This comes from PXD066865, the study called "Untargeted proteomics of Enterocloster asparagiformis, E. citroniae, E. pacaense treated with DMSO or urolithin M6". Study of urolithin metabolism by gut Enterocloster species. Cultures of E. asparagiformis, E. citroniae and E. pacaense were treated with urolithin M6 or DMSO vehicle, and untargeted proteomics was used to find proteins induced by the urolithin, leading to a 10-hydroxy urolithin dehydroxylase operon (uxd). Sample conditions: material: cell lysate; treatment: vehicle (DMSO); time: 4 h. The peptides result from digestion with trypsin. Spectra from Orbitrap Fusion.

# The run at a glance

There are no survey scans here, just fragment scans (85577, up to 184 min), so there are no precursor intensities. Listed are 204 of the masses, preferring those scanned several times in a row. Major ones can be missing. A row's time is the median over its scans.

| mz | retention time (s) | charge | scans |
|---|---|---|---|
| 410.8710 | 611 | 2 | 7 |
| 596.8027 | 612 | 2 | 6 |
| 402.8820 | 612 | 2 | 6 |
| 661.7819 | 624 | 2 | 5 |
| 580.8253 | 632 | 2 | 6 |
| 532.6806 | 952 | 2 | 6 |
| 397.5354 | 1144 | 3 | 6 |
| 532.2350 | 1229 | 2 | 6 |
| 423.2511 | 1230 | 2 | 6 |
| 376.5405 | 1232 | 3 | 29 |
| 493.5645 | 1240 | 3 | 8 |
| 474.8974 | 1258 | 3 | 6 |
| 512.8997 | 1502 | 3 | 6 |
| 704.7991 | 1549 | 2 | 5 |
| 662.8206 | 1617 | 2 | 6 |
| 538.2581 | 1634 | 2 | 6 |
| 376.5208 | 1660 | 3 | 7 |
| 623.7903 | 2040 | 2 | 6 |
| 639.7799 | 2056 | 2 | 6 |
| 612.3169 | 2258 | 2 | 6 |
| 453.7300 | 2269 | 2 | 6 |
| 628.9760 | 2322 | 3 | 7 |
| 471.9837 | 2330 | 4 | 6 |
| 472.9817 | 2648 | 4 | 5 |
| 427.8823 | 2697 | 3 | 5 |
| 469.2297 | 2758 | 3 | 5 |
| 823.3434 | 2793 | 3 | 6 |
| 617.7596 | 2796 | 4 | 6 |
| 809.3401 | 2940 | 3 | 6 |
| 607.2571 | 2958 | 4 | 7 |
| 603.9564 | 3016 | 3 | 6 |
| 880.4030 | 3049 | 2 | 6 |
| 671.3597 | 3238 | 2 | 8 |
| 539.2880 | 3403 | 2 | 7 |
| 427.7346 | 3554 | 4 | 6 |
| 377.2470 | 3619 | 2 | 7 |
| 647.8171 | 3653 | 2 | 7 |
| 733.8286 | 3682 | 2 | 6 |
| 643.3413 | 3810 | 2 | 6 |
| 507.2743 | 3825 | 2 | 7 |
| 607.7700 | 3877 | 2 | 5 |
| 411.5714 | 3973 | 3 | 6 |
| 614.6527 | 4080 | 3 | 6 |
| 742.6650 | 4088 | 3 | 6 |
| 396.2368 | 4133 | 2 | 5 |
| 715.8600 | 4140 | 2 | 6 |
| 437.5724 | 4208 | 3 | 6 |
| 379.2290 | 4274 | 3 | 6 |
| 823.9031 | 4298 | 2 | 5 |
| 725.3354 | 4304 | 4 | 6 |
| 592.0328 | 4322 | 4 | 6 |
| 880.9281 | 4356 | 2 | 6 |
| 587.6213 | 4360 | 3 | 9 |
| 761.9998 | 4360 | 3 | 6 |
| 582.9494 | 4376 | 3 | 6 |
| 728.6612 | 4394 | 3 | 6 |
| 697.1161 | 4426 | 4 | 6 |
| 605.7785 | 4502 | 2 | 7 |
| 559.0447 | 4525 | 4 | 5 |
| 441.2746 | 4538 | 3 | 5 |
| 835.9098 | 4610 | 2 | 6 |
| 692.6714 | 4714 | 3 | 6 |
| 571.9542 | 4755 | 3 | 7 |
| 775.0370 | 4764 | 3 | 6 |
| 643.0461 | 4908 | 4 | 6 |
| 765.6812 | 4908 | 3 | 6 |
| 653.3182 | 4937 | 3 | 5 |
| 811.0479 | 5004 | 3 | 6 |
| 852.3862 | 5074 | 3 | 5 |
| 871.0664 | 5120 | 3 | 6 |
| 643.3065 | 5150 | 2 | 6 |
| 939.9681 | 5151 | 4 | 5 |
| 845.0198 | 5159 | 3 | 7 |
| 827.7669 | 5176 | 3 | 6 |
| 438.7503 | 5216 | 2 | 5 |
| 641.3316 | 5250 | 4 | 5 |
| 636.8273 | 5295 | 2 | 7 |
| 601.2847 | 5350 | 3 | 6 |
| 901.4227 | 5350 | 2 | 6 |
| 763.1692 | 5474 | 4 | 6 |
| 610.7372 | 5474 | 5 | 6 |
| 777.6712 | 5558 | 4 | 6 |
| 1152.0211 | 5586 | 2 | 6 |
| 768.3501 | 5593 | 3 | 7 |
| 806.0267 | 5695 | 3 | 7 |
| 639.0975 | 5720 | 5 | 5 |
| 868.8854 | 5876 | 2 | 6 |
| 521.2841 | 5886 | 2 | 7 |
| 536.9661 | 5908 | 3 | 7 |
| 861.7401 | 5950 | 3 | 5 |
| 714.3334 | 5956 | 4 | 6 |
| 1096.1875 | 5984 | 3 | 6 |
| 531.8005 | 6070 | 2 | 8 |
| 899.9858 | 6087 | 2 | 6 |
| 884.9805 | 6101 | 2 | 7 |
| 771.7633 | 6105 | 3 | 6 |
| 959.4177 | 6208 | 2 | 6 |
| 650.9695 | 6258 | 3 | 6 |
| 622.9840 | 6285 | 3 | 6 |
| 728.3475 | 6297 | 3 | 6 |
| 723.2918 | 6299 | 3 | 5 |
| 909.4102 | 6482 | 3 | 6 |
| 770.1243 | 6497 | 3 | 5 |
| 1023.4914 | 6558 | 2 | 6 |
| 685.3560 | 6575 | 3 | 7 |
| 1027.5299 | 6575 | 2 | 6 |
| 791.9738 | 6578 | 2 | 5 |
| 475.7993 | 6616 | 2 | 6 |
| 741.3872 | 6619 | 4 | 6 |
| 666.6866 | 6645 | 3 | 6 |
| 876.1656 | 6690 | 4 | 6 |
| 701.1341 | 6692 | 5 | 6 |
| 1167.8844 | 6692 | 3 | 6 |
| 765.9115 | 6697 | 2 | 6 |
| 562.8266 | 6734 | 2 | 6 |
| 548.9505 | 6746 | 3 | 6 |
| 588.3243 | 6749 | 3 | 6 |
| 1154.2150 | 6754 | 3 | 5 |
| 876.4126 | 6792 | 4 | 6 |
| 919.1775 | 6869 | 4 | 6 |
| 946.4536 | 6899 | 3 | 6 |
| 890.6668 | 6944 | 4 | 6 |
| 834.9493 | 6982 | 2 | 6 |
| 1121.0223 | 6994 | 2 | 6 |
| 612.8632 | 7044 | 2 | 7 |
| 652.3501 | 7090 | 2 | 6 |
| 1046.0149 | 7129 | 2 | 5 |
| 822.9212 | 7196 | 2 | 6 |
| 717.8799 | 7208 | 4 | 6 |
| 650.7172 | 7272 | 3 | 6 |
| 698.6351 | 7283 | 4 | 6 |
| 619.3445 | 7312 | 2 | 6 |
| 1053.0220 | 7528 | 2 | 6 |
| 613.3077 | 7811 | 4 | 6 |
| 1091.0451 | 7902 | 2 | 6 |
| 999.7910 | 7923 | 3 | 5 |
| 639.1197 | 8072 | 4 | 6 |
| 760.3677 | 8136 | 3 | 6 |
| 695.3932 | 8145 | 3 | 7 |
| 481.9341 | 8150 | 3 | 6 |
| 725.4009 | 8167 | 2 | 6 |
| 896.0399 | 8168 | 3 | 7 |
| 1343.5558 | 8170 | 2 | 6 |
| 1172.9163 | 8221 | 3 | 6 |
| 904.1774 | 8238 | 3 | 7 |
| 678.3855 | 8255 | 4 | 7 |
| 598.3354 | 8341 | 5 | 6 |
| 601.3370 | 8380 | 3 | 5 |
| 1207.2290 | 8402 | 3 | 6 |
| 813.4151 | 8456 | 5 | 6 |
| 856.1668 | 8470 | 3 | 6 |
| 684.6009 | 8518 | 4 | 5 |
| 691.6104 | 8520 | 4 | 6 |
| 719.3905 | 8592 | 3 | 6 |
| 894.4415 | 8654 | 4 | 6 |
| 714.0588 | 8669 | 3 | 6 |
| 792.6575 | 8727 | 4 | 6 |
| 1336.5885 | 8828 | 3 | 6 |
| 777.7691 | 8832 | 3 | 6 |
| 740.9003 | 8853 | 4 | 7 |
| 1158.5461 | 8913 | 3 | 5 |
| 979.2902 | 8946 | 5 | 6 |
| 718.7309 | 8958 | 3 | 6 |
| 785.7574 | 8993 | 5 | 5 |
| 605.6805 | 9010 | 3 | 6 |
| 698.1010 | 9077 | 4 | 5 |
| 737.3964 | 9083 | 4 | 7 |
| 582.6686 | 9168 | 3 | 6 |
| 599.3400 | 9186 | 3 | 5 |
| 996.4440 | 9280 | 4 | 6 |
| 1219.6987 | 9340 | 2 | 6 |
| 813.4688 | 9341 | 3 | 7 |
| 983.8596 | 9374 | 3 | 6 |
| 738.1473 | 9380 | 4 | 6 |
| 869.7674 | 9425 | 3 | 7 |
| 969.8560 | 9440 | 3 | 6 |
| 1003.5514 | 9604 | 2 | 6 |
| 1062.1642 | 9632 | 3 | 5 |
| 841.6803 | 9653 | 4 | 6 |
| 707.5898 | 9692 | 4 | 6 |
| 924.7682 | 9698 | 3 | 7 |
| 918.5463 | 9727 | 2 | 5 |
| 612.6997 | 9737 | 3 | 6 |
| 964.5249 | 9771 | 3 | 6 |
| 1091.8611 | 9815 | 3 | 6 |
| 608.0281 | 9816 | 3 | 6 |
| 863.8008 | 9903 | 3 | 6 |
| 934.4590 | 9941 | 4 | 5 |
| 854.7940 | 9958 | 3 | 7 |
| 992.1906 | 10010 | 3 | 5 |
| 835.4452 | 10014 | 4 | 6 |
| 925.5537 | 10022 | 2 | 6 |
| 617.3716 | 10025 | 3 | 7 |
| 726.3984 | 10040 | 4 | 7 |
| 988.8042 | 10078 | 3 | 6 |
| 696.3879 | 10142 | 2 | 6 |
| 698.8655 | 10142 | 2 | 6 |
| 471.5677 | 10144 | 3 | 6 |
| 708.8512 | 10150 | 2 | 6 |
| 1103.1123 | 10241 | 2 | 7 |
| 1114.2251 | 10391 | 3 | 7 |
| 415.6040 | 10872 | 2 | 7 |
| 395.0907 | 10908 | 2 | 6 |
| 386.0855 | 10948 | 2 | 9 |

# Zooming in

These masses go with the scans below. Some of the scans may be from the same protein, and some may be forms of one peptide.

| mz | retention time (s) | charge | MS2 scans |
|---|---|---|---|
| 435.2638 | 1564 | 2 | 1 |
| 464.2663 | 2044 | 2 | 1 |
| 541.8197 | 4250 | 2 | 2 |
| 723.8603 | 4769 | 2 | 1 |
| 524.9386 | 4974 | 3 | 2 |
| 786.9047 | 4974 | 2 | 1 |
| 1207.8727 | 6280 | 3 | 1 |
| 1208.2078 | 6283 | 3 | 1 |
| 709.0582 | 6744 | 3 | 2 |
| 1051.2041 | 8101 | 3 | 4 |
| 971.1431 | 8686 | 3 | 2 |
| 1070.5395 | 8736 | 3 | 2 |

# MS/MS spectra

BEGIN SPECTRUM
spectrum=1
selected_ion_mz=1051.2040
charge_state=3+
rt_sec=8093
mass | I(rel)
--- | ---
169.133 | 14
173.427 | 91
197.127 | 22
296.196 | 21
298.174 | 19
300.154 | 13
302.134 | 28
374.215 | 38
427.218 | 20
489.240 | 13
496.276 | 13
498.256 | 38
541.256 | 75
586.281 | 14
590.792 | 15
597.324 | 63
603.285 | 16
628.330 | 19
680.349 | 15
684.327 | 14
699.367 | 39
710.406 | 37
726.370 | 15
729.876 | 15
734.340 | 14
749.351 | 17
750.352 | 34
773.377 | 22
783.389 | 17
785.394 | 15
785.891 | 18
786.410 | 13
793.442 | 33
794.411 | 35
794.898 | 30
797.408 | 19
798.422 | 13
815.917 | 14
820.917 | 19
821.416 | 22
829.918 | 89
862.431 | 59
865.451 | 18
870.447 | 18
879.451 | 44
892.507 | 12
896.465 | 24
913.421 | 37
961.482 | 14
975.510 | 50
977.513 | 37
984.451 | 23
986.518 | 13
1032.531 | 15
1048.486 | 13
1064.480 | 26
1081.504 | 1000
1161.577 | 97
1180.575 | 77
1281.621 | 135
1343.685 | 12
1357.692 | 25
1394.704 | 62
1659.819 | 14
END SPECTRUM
First choice: LKADAEAYLGEPVTEAVITVPAYFNDAQR - 99%
Assigned peaks: 374.22 y_3, 489.24 y_4, 603.29 y_5, 750.35 y_6, 913.42 y_7, 984.45 y_8, 1081.50 y_9, 541.26 y_9++, 1180.58 y_10, 590.79 y_10++, 1281.62 y_11, 1394.70 y_12, 628.33 b_6, 699.37 b_7, 862.43 b_8, 975.51 b_9, 1032.53 b_10, 1161.58 b_11, 1357.69 b_13, 729.88 b_14++, 829.92 b_16++, 879.45 b_17++, 986.52 b_19++, 1064.48 y_9-NH3, 296.20 b_3-NH3, 785.39 b_15-H2O++, 785.89 b_15-NH3++, 820.92 b_16-H2O++, 870.45 b_17-H2O++, 977.51 b_19-H2O++, 169.13 internal-PV-CO, 197.13 internal-PV, 298.17 internal-PVT, 300.15 internal-LGE, 302.13 internal-TEA, 427.22 internal-EPVT, 498.26 internal-PVTEA, 597.32 internal-PVTEAV, 821.42 b_16-H2O++ 13C

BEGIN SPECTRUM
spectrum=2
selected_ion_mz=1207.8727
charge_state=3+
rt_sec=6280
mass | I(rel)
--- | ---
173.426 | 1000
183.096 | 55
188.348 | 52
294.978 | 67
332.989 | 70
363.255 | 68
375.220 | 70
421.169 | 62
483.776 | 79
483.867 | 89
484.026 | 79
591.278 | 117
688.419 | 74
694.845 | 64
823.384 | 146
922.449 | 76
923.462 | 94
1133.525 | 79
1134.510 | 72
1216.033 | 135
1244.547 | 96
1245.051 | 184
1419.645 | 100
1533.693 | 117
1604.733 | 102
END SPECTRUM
First choice: VYEQAQASGQAGPGPDM[+15.9949]GGAQAGGPADDVVDADFKEV via the M+1 peak - 85%
Assigned peaks: 375.22 y_3, 823.38 y_7, 922.45 y_8, 1419.65 y_13, 1533.69 y_15, 1604.73 y_16, 1216.03 y_25++, 1244.55 y_26++, 591.28 b_5, 1133.53 b_11, 421.17 internal-YEQ, 1245.05 y_26++ 13C

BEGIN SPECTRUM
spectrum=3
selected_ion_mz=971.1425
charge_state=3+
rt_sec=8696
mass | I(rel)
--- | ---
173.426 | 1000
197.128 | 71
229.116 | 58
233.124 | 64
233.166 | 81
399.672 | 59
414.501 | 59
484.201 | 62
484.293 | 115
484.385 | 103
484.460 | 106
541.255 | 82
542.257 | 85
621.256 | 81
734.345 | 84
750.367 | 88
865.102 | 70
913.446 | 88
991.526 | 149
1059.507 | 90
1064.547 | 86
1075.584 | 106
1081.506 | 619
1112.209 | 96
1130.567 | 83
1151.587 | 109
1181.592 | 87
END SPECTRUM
First choice: ADAEAYLGEPVTEAVITVPAYFNDAQR via the M+1 peak - 60%
Assigned peaks: 750.37 y_6, 1081.51 y_9, 541.26 y_9++, 621.26 b_6, 734.35 b_7

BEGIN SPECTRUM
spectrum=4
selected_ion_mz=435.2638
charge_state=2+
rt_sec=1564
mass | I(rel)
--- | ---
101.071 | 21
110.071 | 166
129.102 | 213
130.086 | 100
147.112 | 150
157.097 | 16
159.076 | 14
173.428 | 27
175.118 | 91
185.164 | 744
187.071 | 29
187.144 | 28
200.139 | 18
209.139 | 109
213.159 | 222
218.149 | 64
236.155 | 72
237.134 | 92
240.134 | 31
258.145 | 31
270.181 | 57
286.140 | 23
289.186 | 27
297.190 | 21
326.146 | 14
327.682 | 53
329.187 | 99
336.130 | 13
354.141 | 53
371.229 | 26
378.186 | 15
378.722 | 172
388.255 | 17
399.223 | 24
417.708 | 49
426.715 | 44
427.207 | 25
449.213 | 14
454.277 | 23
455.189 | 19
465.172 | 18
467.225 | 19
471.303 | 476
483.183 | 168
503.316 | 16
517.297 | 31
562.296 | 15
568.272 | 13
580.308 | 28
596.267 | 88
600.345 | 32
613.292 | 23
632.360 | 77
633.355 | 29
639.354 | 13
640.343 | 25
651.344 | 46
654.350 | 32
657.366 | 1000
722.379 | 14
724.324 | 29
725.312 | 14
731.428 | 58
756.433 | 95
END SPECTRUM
First choice: LVGEPAKR - 99%
Assigned peaks: 175.12 y_1, 471.30 y_4, 236.16 y_4++, 600.35 y_5, 657.37 y_6, 329.19 y_6++, 756.43 y_7, 378.72 y_7++, 213.16 b_2, 270.18 b_3, 399.22 b_4, 454.28 y_4-NH3, 639.35 y_6-H2O, 640.34 y_6-NH3, 185.16 a_2, 371.23 a_4, 129.10 internal-VG-CO, 157.10 internal-VG, 159.08 internal-GE-CO, 187.07 internal-GE, 200.14 internal-AK, 286.14 internal-VGE, 297.19 internal-PAK
Likely co-fragmented peptide: HVETLAAK [z=2] - 147.11 y_1, 218.15 y_2, 237.13 b_2, 289.19 y_3, 467.23 b_4, 503.32 y_5, 580.31 b_5, 632.36 y_6, 651.34 b_6, 722.38 b_7, 731.43 y_7

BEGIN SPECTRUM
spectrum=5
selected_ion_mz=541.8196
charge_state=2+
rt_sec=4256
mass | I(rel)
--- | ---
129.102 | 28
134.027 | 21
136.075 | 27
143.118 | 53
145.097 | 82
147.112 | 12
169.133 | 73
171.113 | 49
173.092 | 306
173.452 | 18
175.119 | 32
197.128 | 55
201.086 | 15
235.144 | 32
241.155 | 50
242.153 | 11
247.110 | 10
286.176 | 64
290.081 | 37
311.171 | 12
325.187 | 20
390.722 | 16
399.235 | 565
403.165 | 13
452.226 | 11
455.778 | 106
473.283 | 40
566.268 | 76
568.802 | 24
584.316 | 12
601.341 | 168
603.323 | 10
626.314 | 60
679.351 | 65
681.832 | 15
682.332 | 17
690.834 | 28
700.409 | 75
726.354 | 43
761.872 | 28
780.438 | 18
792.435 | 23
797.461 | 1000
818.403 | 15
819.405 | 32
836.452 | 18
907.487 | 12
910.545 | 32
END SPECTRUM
First choice: TAIPVQNALR - 99%
Assigned peaks: 175.12 y_1, 473.28 y_4, 601.34 y_5, 700.41 y_6, 797.46 y_7, 399.24 y_7++, 910.55 y_8, 455.78 y_8++, 173.09 b_2, 286.18 b_3, 584.32 y_5-NH3, 780.44 y_7-NH3, 390.72 y_7-NH3++, 145.10 a_2, 169.13 internal-PV-CO, 197.13 internal-PV, 325.19 internal-PVQ

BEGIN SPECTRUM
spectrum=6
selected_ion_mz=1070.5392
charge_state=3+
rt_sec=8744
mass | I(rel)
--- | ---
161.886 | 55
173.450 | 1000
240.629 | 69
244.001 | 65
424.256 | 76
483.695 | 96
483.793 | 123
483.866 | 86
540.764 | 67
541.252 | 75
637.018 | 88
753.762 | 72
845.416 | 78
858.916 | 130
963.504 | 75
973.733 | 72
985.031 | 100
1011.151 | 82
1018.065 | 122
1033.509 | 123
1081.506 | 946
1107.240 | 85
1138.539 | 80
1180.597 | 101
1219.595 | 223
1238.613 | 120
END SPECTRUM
First choice: LK[+58.0055]ADAEAYLGEPVTEAVITVPAYFNDAQR - 35%
Assigned peaks: 1081.51 y_9, 541.25 y_9++, 1180.60 y_10, 1033.51 b_9, 1219.60 b_11, 858.92 b_16++

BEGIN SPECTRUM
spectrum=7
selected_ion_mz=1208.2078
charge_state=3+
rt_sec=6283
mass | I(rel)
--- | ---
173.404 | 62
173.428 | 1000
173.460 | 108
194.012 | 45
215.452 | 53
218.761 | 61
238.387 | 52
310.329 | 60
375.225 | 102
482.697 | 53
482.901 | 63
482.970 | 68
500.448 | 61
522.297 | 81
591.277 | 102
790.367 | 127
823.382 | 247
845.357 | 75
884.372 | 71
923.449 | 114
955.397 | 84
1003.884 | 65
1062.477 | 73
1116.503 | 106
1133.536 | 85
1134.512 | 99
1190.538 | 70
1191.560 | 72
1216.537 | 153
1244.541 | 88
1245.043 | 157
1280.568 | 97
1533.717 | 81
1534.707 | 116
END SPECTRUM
First choice: VYEQAQASGQAGPGPDM[+15.9949]GGAQAGGPADDVVDADFKEV via the M+2 peak - 70%; VYEQAQASGQAGPGPDM[+15.9949]GGAQ[+0.9840]AGGPADDVVDADFKEV via the M+1 peak - 15%
Deamidation and a 13C precursor both add about 1 Da.
Assigned peaks (top candidate): 375.23 y_3, 522.30 y_4, 823.38 y_7, 1533.72 y_15, 1244.54 y_26++, 591.28 b_5, 790.37 b_7, 1062.48 b_10, 1133.54 b_11, 1190.54 b_12, 1116.50 b_11-NH3, 1245.04 y_26++ 13C, 1534.71 y_15 13C

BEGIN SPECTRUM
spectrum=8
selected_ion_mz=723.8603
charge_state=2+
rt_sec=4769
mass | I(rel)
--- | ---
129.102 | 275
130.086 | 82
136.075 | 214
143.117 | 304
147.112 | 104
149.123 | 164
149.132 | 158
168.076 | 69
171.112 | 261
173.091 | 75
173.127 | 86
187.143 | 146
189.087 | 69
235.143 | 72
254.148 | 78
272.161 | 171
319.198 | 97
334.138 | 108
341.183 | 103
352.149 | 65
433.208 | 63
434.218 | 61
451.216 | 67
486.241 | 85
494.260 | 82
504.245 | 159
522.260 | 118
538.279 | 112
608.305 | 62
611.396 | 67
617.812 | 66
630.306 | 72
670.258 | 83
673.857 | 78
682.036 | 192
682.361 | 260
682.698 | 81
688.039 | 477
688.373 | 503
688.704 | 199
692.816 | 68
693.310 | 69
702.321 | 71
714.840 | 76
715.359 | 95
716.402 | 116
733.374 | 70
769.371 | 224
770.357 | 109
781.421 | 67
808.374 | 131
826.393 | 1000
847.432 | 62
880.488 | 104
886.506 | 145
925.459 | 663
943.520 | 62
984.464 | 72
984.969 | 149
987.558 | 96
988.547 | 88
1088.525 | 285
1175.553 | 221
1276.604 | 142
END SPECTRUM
First choice: VATSYVGSFTDTAK - 99%
Assigned peaks: 147.11 y_1, 319.20 y_3, 434.22 y_4, 769.37 y_7, 826.39 y_8, 925.46 y_9, 1088.53 y_10, 1175.55 y_11, 1276.60 y_12, 171.11 b_2, 272.16 b_3, 522.26 b_5, 129.10 y_1-H2O, 130.09 y_1-NH3, 808.37 y_8-H2O, 254.15 b_3-H2O, 341.18 b_4-H2O, 504.25 b_5-H2O, 143.12 a_2, 494.26 a_5, 173.09 internal-AT, 189.09 internal-TS, 334.14 internal-TSY-H2O, 352.15 internal-TSY, 451.22 internal-TSYV, 136.08 Imm-Y

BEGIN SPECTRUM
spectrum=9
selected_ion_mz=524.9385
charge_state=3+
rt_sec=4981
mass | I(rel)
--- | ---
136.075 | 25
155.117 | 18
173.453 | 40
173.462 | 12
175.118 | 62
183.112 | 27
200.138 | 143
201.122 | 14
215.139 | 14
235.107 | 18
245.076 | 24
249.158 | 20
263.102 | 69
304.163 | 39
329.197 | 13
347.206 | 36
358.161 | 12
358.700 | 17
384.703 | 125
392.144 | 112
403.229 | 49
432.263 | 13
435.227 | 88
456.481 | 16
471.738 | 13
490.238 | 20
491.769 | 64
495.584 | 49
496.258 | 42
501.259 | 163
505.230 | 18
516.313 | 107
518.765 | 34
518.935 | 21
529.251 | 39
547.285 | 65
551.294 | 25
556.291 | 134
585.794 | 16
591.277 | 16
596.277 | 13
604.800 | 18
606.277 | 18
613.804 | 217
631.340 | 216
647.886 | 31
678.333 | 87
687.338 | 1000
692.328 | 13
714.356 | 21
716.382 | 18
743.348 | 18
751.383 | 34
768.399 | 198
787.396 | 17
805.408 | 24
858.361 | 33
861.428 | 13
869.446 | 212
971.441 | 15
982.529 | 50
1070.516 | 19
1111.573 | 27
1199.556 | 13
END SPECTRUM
First choice: AKFDELTHDLVER - 99%
Assigned peaks: 175.12 y_1, 304.16 y_2, 403.23 y_3, 516.31 y_4, 631.34 y_5, 768.40 y_6, 384.70 y_6++, 869.45 y_7, 435.23 y_7++, 982.53 y_8, 491.77 y_8++, 1111.57 y_9, 556.29 y_9++, 613.80 y_10++, 687.34 y_11++, 751.38 y_12++, 501.26 y_12+++, 200.14 b_2, 347.21 b_3, 591.28 b_5, 805.41 b_7, 471.74 b_8++, 529.25 b_9++, 585.79 b_10++, 547.29 y_9-H2O++, 604.80 y_10-H2O++, 678.33 y_11-H2O++, 183.11 b_2-NH3, 329.20 b_3-H2O, 787.40 b_7-H2O, 518.94 parent-H2O+++, 215.14 internal-LT, 235.11 internal-FD-CO, 245.08 internal-DE, 263.10 internal-FD, 358.16 internal-DEL, 392.14 internal-FDE, 505.23 internal-FDEL

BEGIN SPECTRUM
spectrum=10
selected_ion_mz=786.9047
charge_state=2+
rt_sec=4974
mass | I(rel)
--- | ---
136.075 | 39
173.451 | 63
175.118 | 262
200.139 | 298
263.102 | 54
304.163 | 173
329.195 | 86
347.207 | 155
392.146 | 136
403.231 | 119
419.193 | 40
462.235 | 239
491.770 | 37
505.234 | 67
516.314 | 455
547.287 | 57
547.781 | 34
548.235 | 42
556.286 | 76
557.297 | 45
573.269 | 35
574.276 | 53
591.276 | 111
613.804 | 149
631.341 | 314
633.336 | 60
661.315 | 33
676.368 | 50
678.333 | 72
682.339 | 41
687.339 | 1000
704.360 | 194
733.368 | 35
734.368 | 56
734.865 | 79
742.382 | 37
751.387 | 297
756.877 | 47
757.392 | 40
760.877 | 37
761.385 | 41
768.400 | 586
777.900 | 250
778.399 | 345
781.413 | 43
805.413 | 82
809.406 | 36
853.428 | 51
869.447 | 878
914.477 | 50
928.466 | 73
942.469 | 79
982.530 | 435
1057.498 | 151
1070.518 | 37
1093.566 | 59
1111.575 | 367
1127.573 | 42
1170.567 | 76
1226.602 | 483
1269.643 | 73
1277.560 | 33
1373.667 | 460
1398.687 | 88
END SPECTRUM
Same neutral mass as scan 9, in a different charge state and at about the same time. Shared peaks include scan 9's y_7, y_8, y_8++, y_9, y_9++, y_10++, y_11++ and y_12++.
First choice: AKFDELTHDLVER - 99%
Assigned peaks: 175.12 y_1, 304.16 y_2, 403.23 y_3, 516.31 y_4, 631.34 y_5, 768.40 y_6, 869.45 y_7, 982.53 y_8, 491.77 y_8++, 1111.58 y_9, 556.29 y_9++, 1226.60 y_10, 613.80 y_10++, 1373.67 y_11, 687.34 y_11++, 751.39 y_12++, 200.14 b_2, 347.21 b_3, 462.24 b_4, 591.28 b_5, 704.36 b_6, 805.41 b_7, 942.47 b_8, 1057.50 b_9, 1170.57 b_10, 1269.64 b_11, 1398.69 b_12, 1093.57 y_9-H2O, 547.29 y_9-H2O++, 547.78 y_9-NH3++, 678.33 y_11-H2O++, 742.38 y_12-H2O++, 329.20 b_3-H2O, 573.27 b_5-H2O, 676.37 a_6, 914.48 a_8, 777.90 parent-H2O++, 778.40 parent-NH3++, 263.10 internal-FD, 392.15 internal-FDE

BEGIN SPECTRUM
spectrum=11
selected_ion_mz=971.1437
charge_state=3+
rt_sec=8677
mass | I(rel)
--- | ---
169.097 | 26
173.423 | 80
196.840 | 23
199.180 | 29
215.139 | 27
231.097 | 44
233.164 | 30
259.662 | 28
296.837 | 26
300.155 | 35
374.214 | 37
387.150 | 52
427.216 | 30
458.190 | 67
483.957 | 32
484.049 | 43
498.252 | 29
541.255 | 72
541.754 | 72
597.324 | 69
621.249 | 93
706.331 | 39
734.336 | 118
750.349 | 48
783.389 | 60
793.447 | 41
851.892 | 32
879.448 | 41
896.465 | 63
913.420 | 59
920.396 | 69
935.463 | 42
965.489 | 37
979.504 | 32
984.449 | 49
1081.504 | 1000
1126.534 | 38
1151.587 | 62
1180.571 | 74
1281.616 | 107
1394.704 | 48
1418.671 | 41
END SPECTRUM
First choice: ADAEAYLGEPVTEAVITVPAYFNDAQR via the M+1 peak - 99%
Assigned peaks: 374.21 y_3, 750.35 y_6, 913.42 y_7, 984.45 y_8, 1081.50 y_9, 541.26 y_9++, 1180.57 y_10, 1281.62 y_11, 1394.70 y_12, 387.15 b_4, 458.19 b_5, 621.25 b_6, 734.34 b_7, 920.40 b_9, 169.10 internal-PA, 215.14 internal-IT, 231.10 internal-TE, 300.16 internal-LGE, 427.22 internal-EPVT, 498.25 internal-PVTEA, 597.32 internal-PVTEAV, 541.75 y_9++ 13C

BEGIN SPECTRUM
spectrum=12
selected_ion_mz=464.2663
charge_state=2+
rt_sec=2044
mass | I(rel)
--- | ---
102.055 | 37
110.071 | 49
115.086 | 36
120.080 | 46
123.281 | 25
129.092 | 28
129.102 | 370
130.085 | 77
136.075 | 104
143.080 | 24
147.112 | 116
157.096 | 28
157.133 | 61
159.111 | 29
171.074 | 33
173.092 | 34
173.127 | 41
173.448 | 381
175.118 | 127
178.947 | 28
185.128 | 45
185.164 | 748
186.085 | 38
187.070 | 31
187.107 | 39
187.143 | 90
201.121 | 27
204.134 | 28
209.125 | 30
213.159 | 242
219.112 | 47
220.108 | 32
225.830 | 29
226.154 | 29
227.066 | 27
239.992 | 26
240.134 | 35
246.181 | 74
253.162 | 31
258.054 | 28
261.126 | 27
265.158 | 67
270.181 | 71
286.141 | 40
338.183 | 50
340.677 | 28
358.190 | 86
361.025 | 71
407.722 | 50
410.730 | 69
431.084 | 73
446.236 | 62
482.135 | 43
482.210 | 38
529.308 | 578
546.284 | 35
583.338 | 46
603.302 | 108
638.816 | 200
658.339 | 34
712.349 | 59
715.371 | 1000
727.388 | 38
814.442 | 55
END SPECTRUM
Compared with scan 4, this peptide measures about 58.00 Da heavier. The peaks in common include scan 4's b_2, b_3 and y_1. Shifted by that mass, divided by the ion's charge: that scan's y_4 to 529.31, y_4++ to 265.16, y_5 to 658.34, y_6 to 715.37, y_6++ to 358.19.
First choice: LVGEPAK[+58.0055]R - 65%
Assigned peaks: 175.12 y_1, 529.31 y_4, 265.16 y_4++, 658.34 y_5, 715.37 y_6, 358.19 y_6++, 814.44 y_7, 407.72 y_7++, 213.16 b_2, 270.18 b_3, 185.16 a_2, 129.10 internal-VG-CO, 157.10 internal-VG, 187.07 internal-GE, 286.14 internal-VGE, 102.06 Imm-E

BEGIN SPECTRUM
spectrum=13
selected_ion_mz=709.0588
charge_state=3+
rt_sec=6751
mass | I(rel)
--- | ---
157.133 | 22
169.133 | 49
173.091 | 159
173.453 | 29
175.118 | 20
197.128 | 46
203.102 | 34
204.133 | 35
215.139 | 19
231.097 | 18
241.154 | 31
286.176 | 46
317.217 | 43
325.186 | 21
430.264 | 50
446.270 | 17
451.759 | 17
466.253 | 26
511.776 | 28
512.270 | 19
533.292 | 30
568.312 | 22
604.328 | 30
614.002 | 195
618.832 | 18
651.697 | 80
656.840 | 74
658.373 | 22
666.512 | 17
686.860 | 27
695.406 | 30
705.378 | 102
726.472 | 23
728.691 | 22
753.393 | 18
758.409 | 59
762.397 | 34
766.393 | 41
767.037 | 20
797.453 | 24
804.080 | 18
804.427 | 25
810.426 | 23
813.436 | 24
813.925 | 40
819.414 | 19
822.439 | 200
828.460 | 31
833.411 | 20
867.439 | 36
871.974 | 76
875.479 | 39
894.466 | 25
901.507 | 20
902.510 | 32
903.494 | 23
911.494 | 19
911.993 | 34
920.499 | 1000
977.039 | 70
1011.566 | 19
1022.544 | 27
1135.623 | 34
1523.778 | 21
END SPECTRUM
Against scan 5, the neutral mass is about 1042.53 Da heavier. Shared peaks include scan 5's b_2 and b_3. Moved by the same mass, divided by the ion's charge: that scan's y_7++ to 920.50 (y_18++ here), y_8++ to 977.04 (y_19++ here).
First choice: TAIPVQNALRDAGITASELGK - 99%
Assigned peaks: 204.13 y_2, 317.22 y_3, 533.29 y_5, 604.33 y_6, 705.38 y_7, 875.48 y_9, 758.41 y_15++, 822.44 y_16++, 871.97 y_17++, 920.50 y_18++, 614.00 y_18+++, 977.04 y_19++, 651.70 y_19+++, 173.09 b_2, 286.18 b_3, 813.44 y_16-H2O++, 813.93 y_16-NH3++, 911.49 y_18-H2O++, 911.99 y_18-NH3++, 169.13 internal-PV-CO, 197.13 internal-PV, 215.14 internal-IT, 325.19 internal-PVQ

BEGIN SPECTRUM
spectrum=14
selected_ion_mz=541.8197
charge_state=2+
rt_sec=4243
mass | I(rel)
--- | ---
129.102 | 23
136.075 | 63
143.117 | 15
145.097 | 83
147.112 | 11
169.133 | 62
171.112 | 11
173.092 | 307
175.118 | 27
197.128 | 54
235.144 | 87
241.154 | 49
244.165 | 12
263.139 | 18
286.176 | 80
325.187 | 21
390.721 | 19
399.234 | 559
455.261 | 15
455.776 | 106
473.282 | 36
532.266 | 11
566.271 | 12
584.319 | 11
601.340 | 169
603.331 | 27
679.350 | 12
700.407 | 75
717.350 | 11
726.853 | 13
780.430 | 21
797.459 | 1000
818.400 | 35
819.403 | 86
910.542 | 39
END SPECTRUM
Same precursor as scan 5 and at about the same time. The peaks in common include scan 5's y_1, y_4, y_5, y_6, y_7, y_7++, y_8 and y_8++.
First choice: TAIPVQNALR - 99%
Assigned peaks: 175.12 y_1, 473.28 y_4, 601.34 y_5, 700.41 y_6, 797.46 y_7, 399.23 y_7++, 910.54 y_8, 455.78 y_8++, 173.09 b_2, 286.18 b_3, 584.32 y_5-NH3, 780.43 y_7-NH3, 390.72 y_7-NH3++, 145.10 a_2, 169.13 internal-PV-CO, 197.13 internal-PV, 325.19 internal-PVQ

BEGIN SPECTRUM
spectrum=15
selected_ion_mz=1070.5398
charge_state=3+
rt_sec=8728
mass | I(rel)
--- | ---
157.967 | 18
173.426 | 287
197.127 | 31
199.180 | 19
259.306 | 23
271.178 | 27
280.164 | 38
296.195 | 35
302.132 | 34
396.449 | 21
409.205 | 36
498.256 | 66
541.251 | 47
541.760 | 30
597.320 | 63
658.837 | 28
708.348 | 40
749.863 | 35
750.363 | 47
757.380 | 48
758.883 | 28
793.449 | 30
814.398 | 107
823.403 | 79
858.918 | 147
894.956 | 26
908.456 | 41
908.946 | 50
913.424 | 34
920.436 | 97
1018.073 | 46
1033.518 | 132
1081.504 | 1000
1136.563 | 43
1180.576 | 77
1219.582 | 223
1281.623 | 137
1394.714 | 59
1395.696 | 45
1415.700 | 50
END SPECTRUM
Relative to scan 1, the neutral mass is about 58.01 Da heavier. The peaks in common include that scan's y_6, y_7, y_9, y_9++, y_10, y_11 and y_12. Moved by the same mass: scan 1's b_7 to 757.38, b_8 to 920.44, b_9 to 1033.52, b_11 to 1219.58, b_13 to 1415.70.
First choice: LK[+58.0055]ADAEAYLGEPVTEAVITVPAYFNDAQR - 65%
Assigned peaks: 750.36 y_6, 913.42 y_7, 1081.50 y_9, 541.25 y_9++, 1180.58 y_10, 1281.62 y_11, 1394.71 y_12, 757.38 b_7, 920.44 b_8, 1033.52 b_9, 1219.58 b_11, 1415.70 b_13, 708.35 b_13++, 758.88 b_14++, 823.40 b_15++, 858.92 b_16++, 908.46 b_17++, 1136.56 y_21-H2O++, 749.86 b_14-H2O++, 814.40 b_15-H2O++, 197.13 internal-PV, 498.26 internal-PVTEA, 597.32 internal-PVTEAV

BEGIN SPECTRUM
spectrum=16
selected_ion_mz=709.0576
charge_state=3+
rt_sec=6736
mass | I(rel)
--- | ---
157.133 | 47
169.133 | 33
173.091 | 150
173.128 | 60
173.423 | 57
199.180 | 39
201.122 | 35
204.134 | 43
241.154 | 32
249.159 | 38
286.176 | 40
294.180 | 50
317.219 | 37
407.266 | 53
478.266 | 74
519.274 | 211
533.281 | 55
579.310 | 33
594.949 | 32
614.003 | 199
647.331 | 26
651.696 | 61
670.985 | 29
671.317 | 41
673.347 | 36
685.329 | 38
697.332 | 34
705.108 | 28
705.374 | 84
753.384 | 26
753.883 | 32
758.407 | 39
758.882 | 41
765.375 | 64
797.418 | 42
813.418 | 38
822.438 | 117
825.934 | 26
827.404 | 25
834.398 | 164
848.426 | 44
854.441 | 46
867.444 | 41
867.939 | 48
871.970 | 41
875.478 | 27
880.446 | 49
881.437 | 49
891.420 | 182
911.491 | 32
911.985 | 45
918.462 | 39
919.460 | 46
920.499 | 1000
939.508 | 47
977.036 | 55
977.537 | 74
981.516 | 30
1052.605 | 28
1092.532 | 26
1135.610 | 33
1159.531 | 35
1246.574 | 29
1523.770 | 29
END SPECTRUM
Same precursor as scan 13 and at about the same time. Shared peaks include that scan's y_9, y_15++, y_16++, y_17++, y_18++, y_18+++, y_19++ and y_19+++.
First choice: TAIPVQNALRDAGITASELGK - 90%
Assigned peaks: 204.13 y_2, 317.22 y_3, 705.37 y_7, 875.48 y_9, 758.41 y_15++, 822.44 y_16++, 871.97 y_17++, 920.50 y_18++, 614.00 y_18+++, 977.04 y_19++, 651.70 y_19+++, 173.09 b_2, 286.18 b_3, 911.49 y_18-H2O++, 911.99 y_18-NH3++, 981.52 b_20-NH3++, 977.54 y_19++ 13C

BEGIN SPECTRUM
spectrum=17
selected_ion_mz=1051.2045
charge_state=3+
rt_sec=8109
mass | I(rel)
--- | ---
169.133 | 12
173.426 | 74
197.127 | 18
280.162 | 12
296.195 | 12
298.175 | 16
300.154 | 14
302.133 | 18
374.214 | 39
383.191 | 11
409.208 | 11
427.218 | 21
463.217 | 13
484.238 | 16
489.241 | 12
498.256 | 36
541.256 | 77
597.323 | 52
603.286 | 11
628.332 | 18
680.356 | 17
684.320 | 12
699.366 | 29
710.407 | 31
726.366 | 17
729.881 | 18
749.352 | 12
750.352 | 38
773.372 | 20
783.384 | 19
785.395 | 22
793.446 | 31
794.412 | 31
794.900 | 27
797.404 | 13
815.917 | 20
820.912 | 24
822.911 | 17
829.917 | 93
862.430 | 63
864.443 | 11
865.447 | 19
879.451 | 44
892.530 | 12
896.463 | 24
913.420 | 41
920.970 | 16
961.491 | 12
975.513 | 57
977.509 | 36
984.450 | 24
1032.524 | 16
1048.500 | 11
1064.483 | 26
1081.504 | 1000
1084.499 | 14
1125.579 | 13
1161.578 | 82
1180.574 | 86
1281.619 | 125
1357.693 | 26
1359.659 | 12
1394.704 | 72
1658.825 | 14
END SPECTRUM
Same precursor as scan 1 and at about the same time. Shared peaks include scan 1's y_6, y_7, y_8, y_9, y_9++, y_10, y_11 and y_12.
First choice: LKADAEAYLGEPVTEAVITVPAYFNDAQR - 99%
Assigned peaks: 374.21 y_3, 489.24 y_4, 603.29 y_5, 750.35 y_6, 913.42 y_7, 984.45 y_8, 1081.50 y_9, 541.26 y_9++, 1180.57 y_10, 1281.62 y_11, 1394.70 y_12, 628.33 b_6, 699.37 b_7, 862.43 b_8, 975.51 b_9, 1161.58 b_11, 1357.69 b_13, 729.88 b_14++, 1658.83 b_16, 829.92 b_16++, 879.45 b_17++, 1064.48 y_9-NH3, 296.20 b_3-NH3, 785.40 b_15-H2O++, 820.91 b_16-H2O++, 977.51 b_19-H2O++, 169.13 internal-PV-CO, 197.13 internal-PV, 298.18 internal-PVT, 300.15 internal-LGE, 302.13 internal-TEA, 383.19 internal-GEPV, 427.22 internal-EPVT, 463.22 internal-YLGE, 498.26 internal-PVTEA, 597.32 internal-PVTEAV

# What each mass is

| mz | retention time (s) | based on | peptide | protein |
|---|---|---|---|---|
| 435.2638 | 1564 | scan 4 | LVGEPAKR | dnaK |
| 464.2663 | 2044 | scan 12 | LVGEPAK[+58.0055]R (uncertain) | dnaK, if the peptide is right |
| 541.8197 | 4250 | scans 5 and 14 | TAIPVQNALR | dnaK |
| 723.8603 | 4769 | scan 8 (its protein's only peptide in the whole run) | VATSYVGSFTDTAK | BMP family ABC transporter substrate-binding protein (A0ABV1D0S0) (rests on one peptide) |
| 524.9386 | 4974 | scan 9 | AKFDELTHDLVER | dnaK |
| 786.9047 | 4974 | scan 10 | AKFDELTHDLVER | dnaK |
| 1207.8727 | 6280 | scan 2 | VYEQAQASGQAGPGPDM[+15.9949]GGAQAGGPADDVVDADFKEV via the M+1 peak | dnaK |
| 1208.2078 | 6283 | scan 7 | VYEQAQASGQAGPGPDM[+15.9949]GGAQAGGPADDVVDADFKEV via the M+2 peak (uncertain) | dnaK |
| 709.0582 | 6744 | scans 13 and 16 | TAIPVQNALRDAGITASELGK | dnaK |
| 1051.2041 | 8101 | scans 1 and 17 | LKADAEAYLGEPVTEAVITVPAYFNDAQR | dnaK |
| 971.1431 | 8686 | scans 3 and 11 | ADAEAYLGEPVTEAVITVPAYFNDAQR via the M+1 peak | dnaK |
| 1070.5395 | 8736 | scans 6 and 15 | LK[+58.0055]ADAEAYLGEPVTEAVITVPAYFNDAQR (uncertain) | dnaK, if the peptide is right |

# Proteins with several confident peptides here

- Scans 1, 2, 4, 5, 7, 9, 10, 11, 13, 14, 16 and 17: 7 peptides of Chaperone protein DnaK (dnaK, C0D4R5, [Clostridium] asparagiforme). These scans cover residues 49-56, 99-127, 274-307 and 583-619 of its 619 residues. Scans 3, 6, 12 and 15 may belong here too.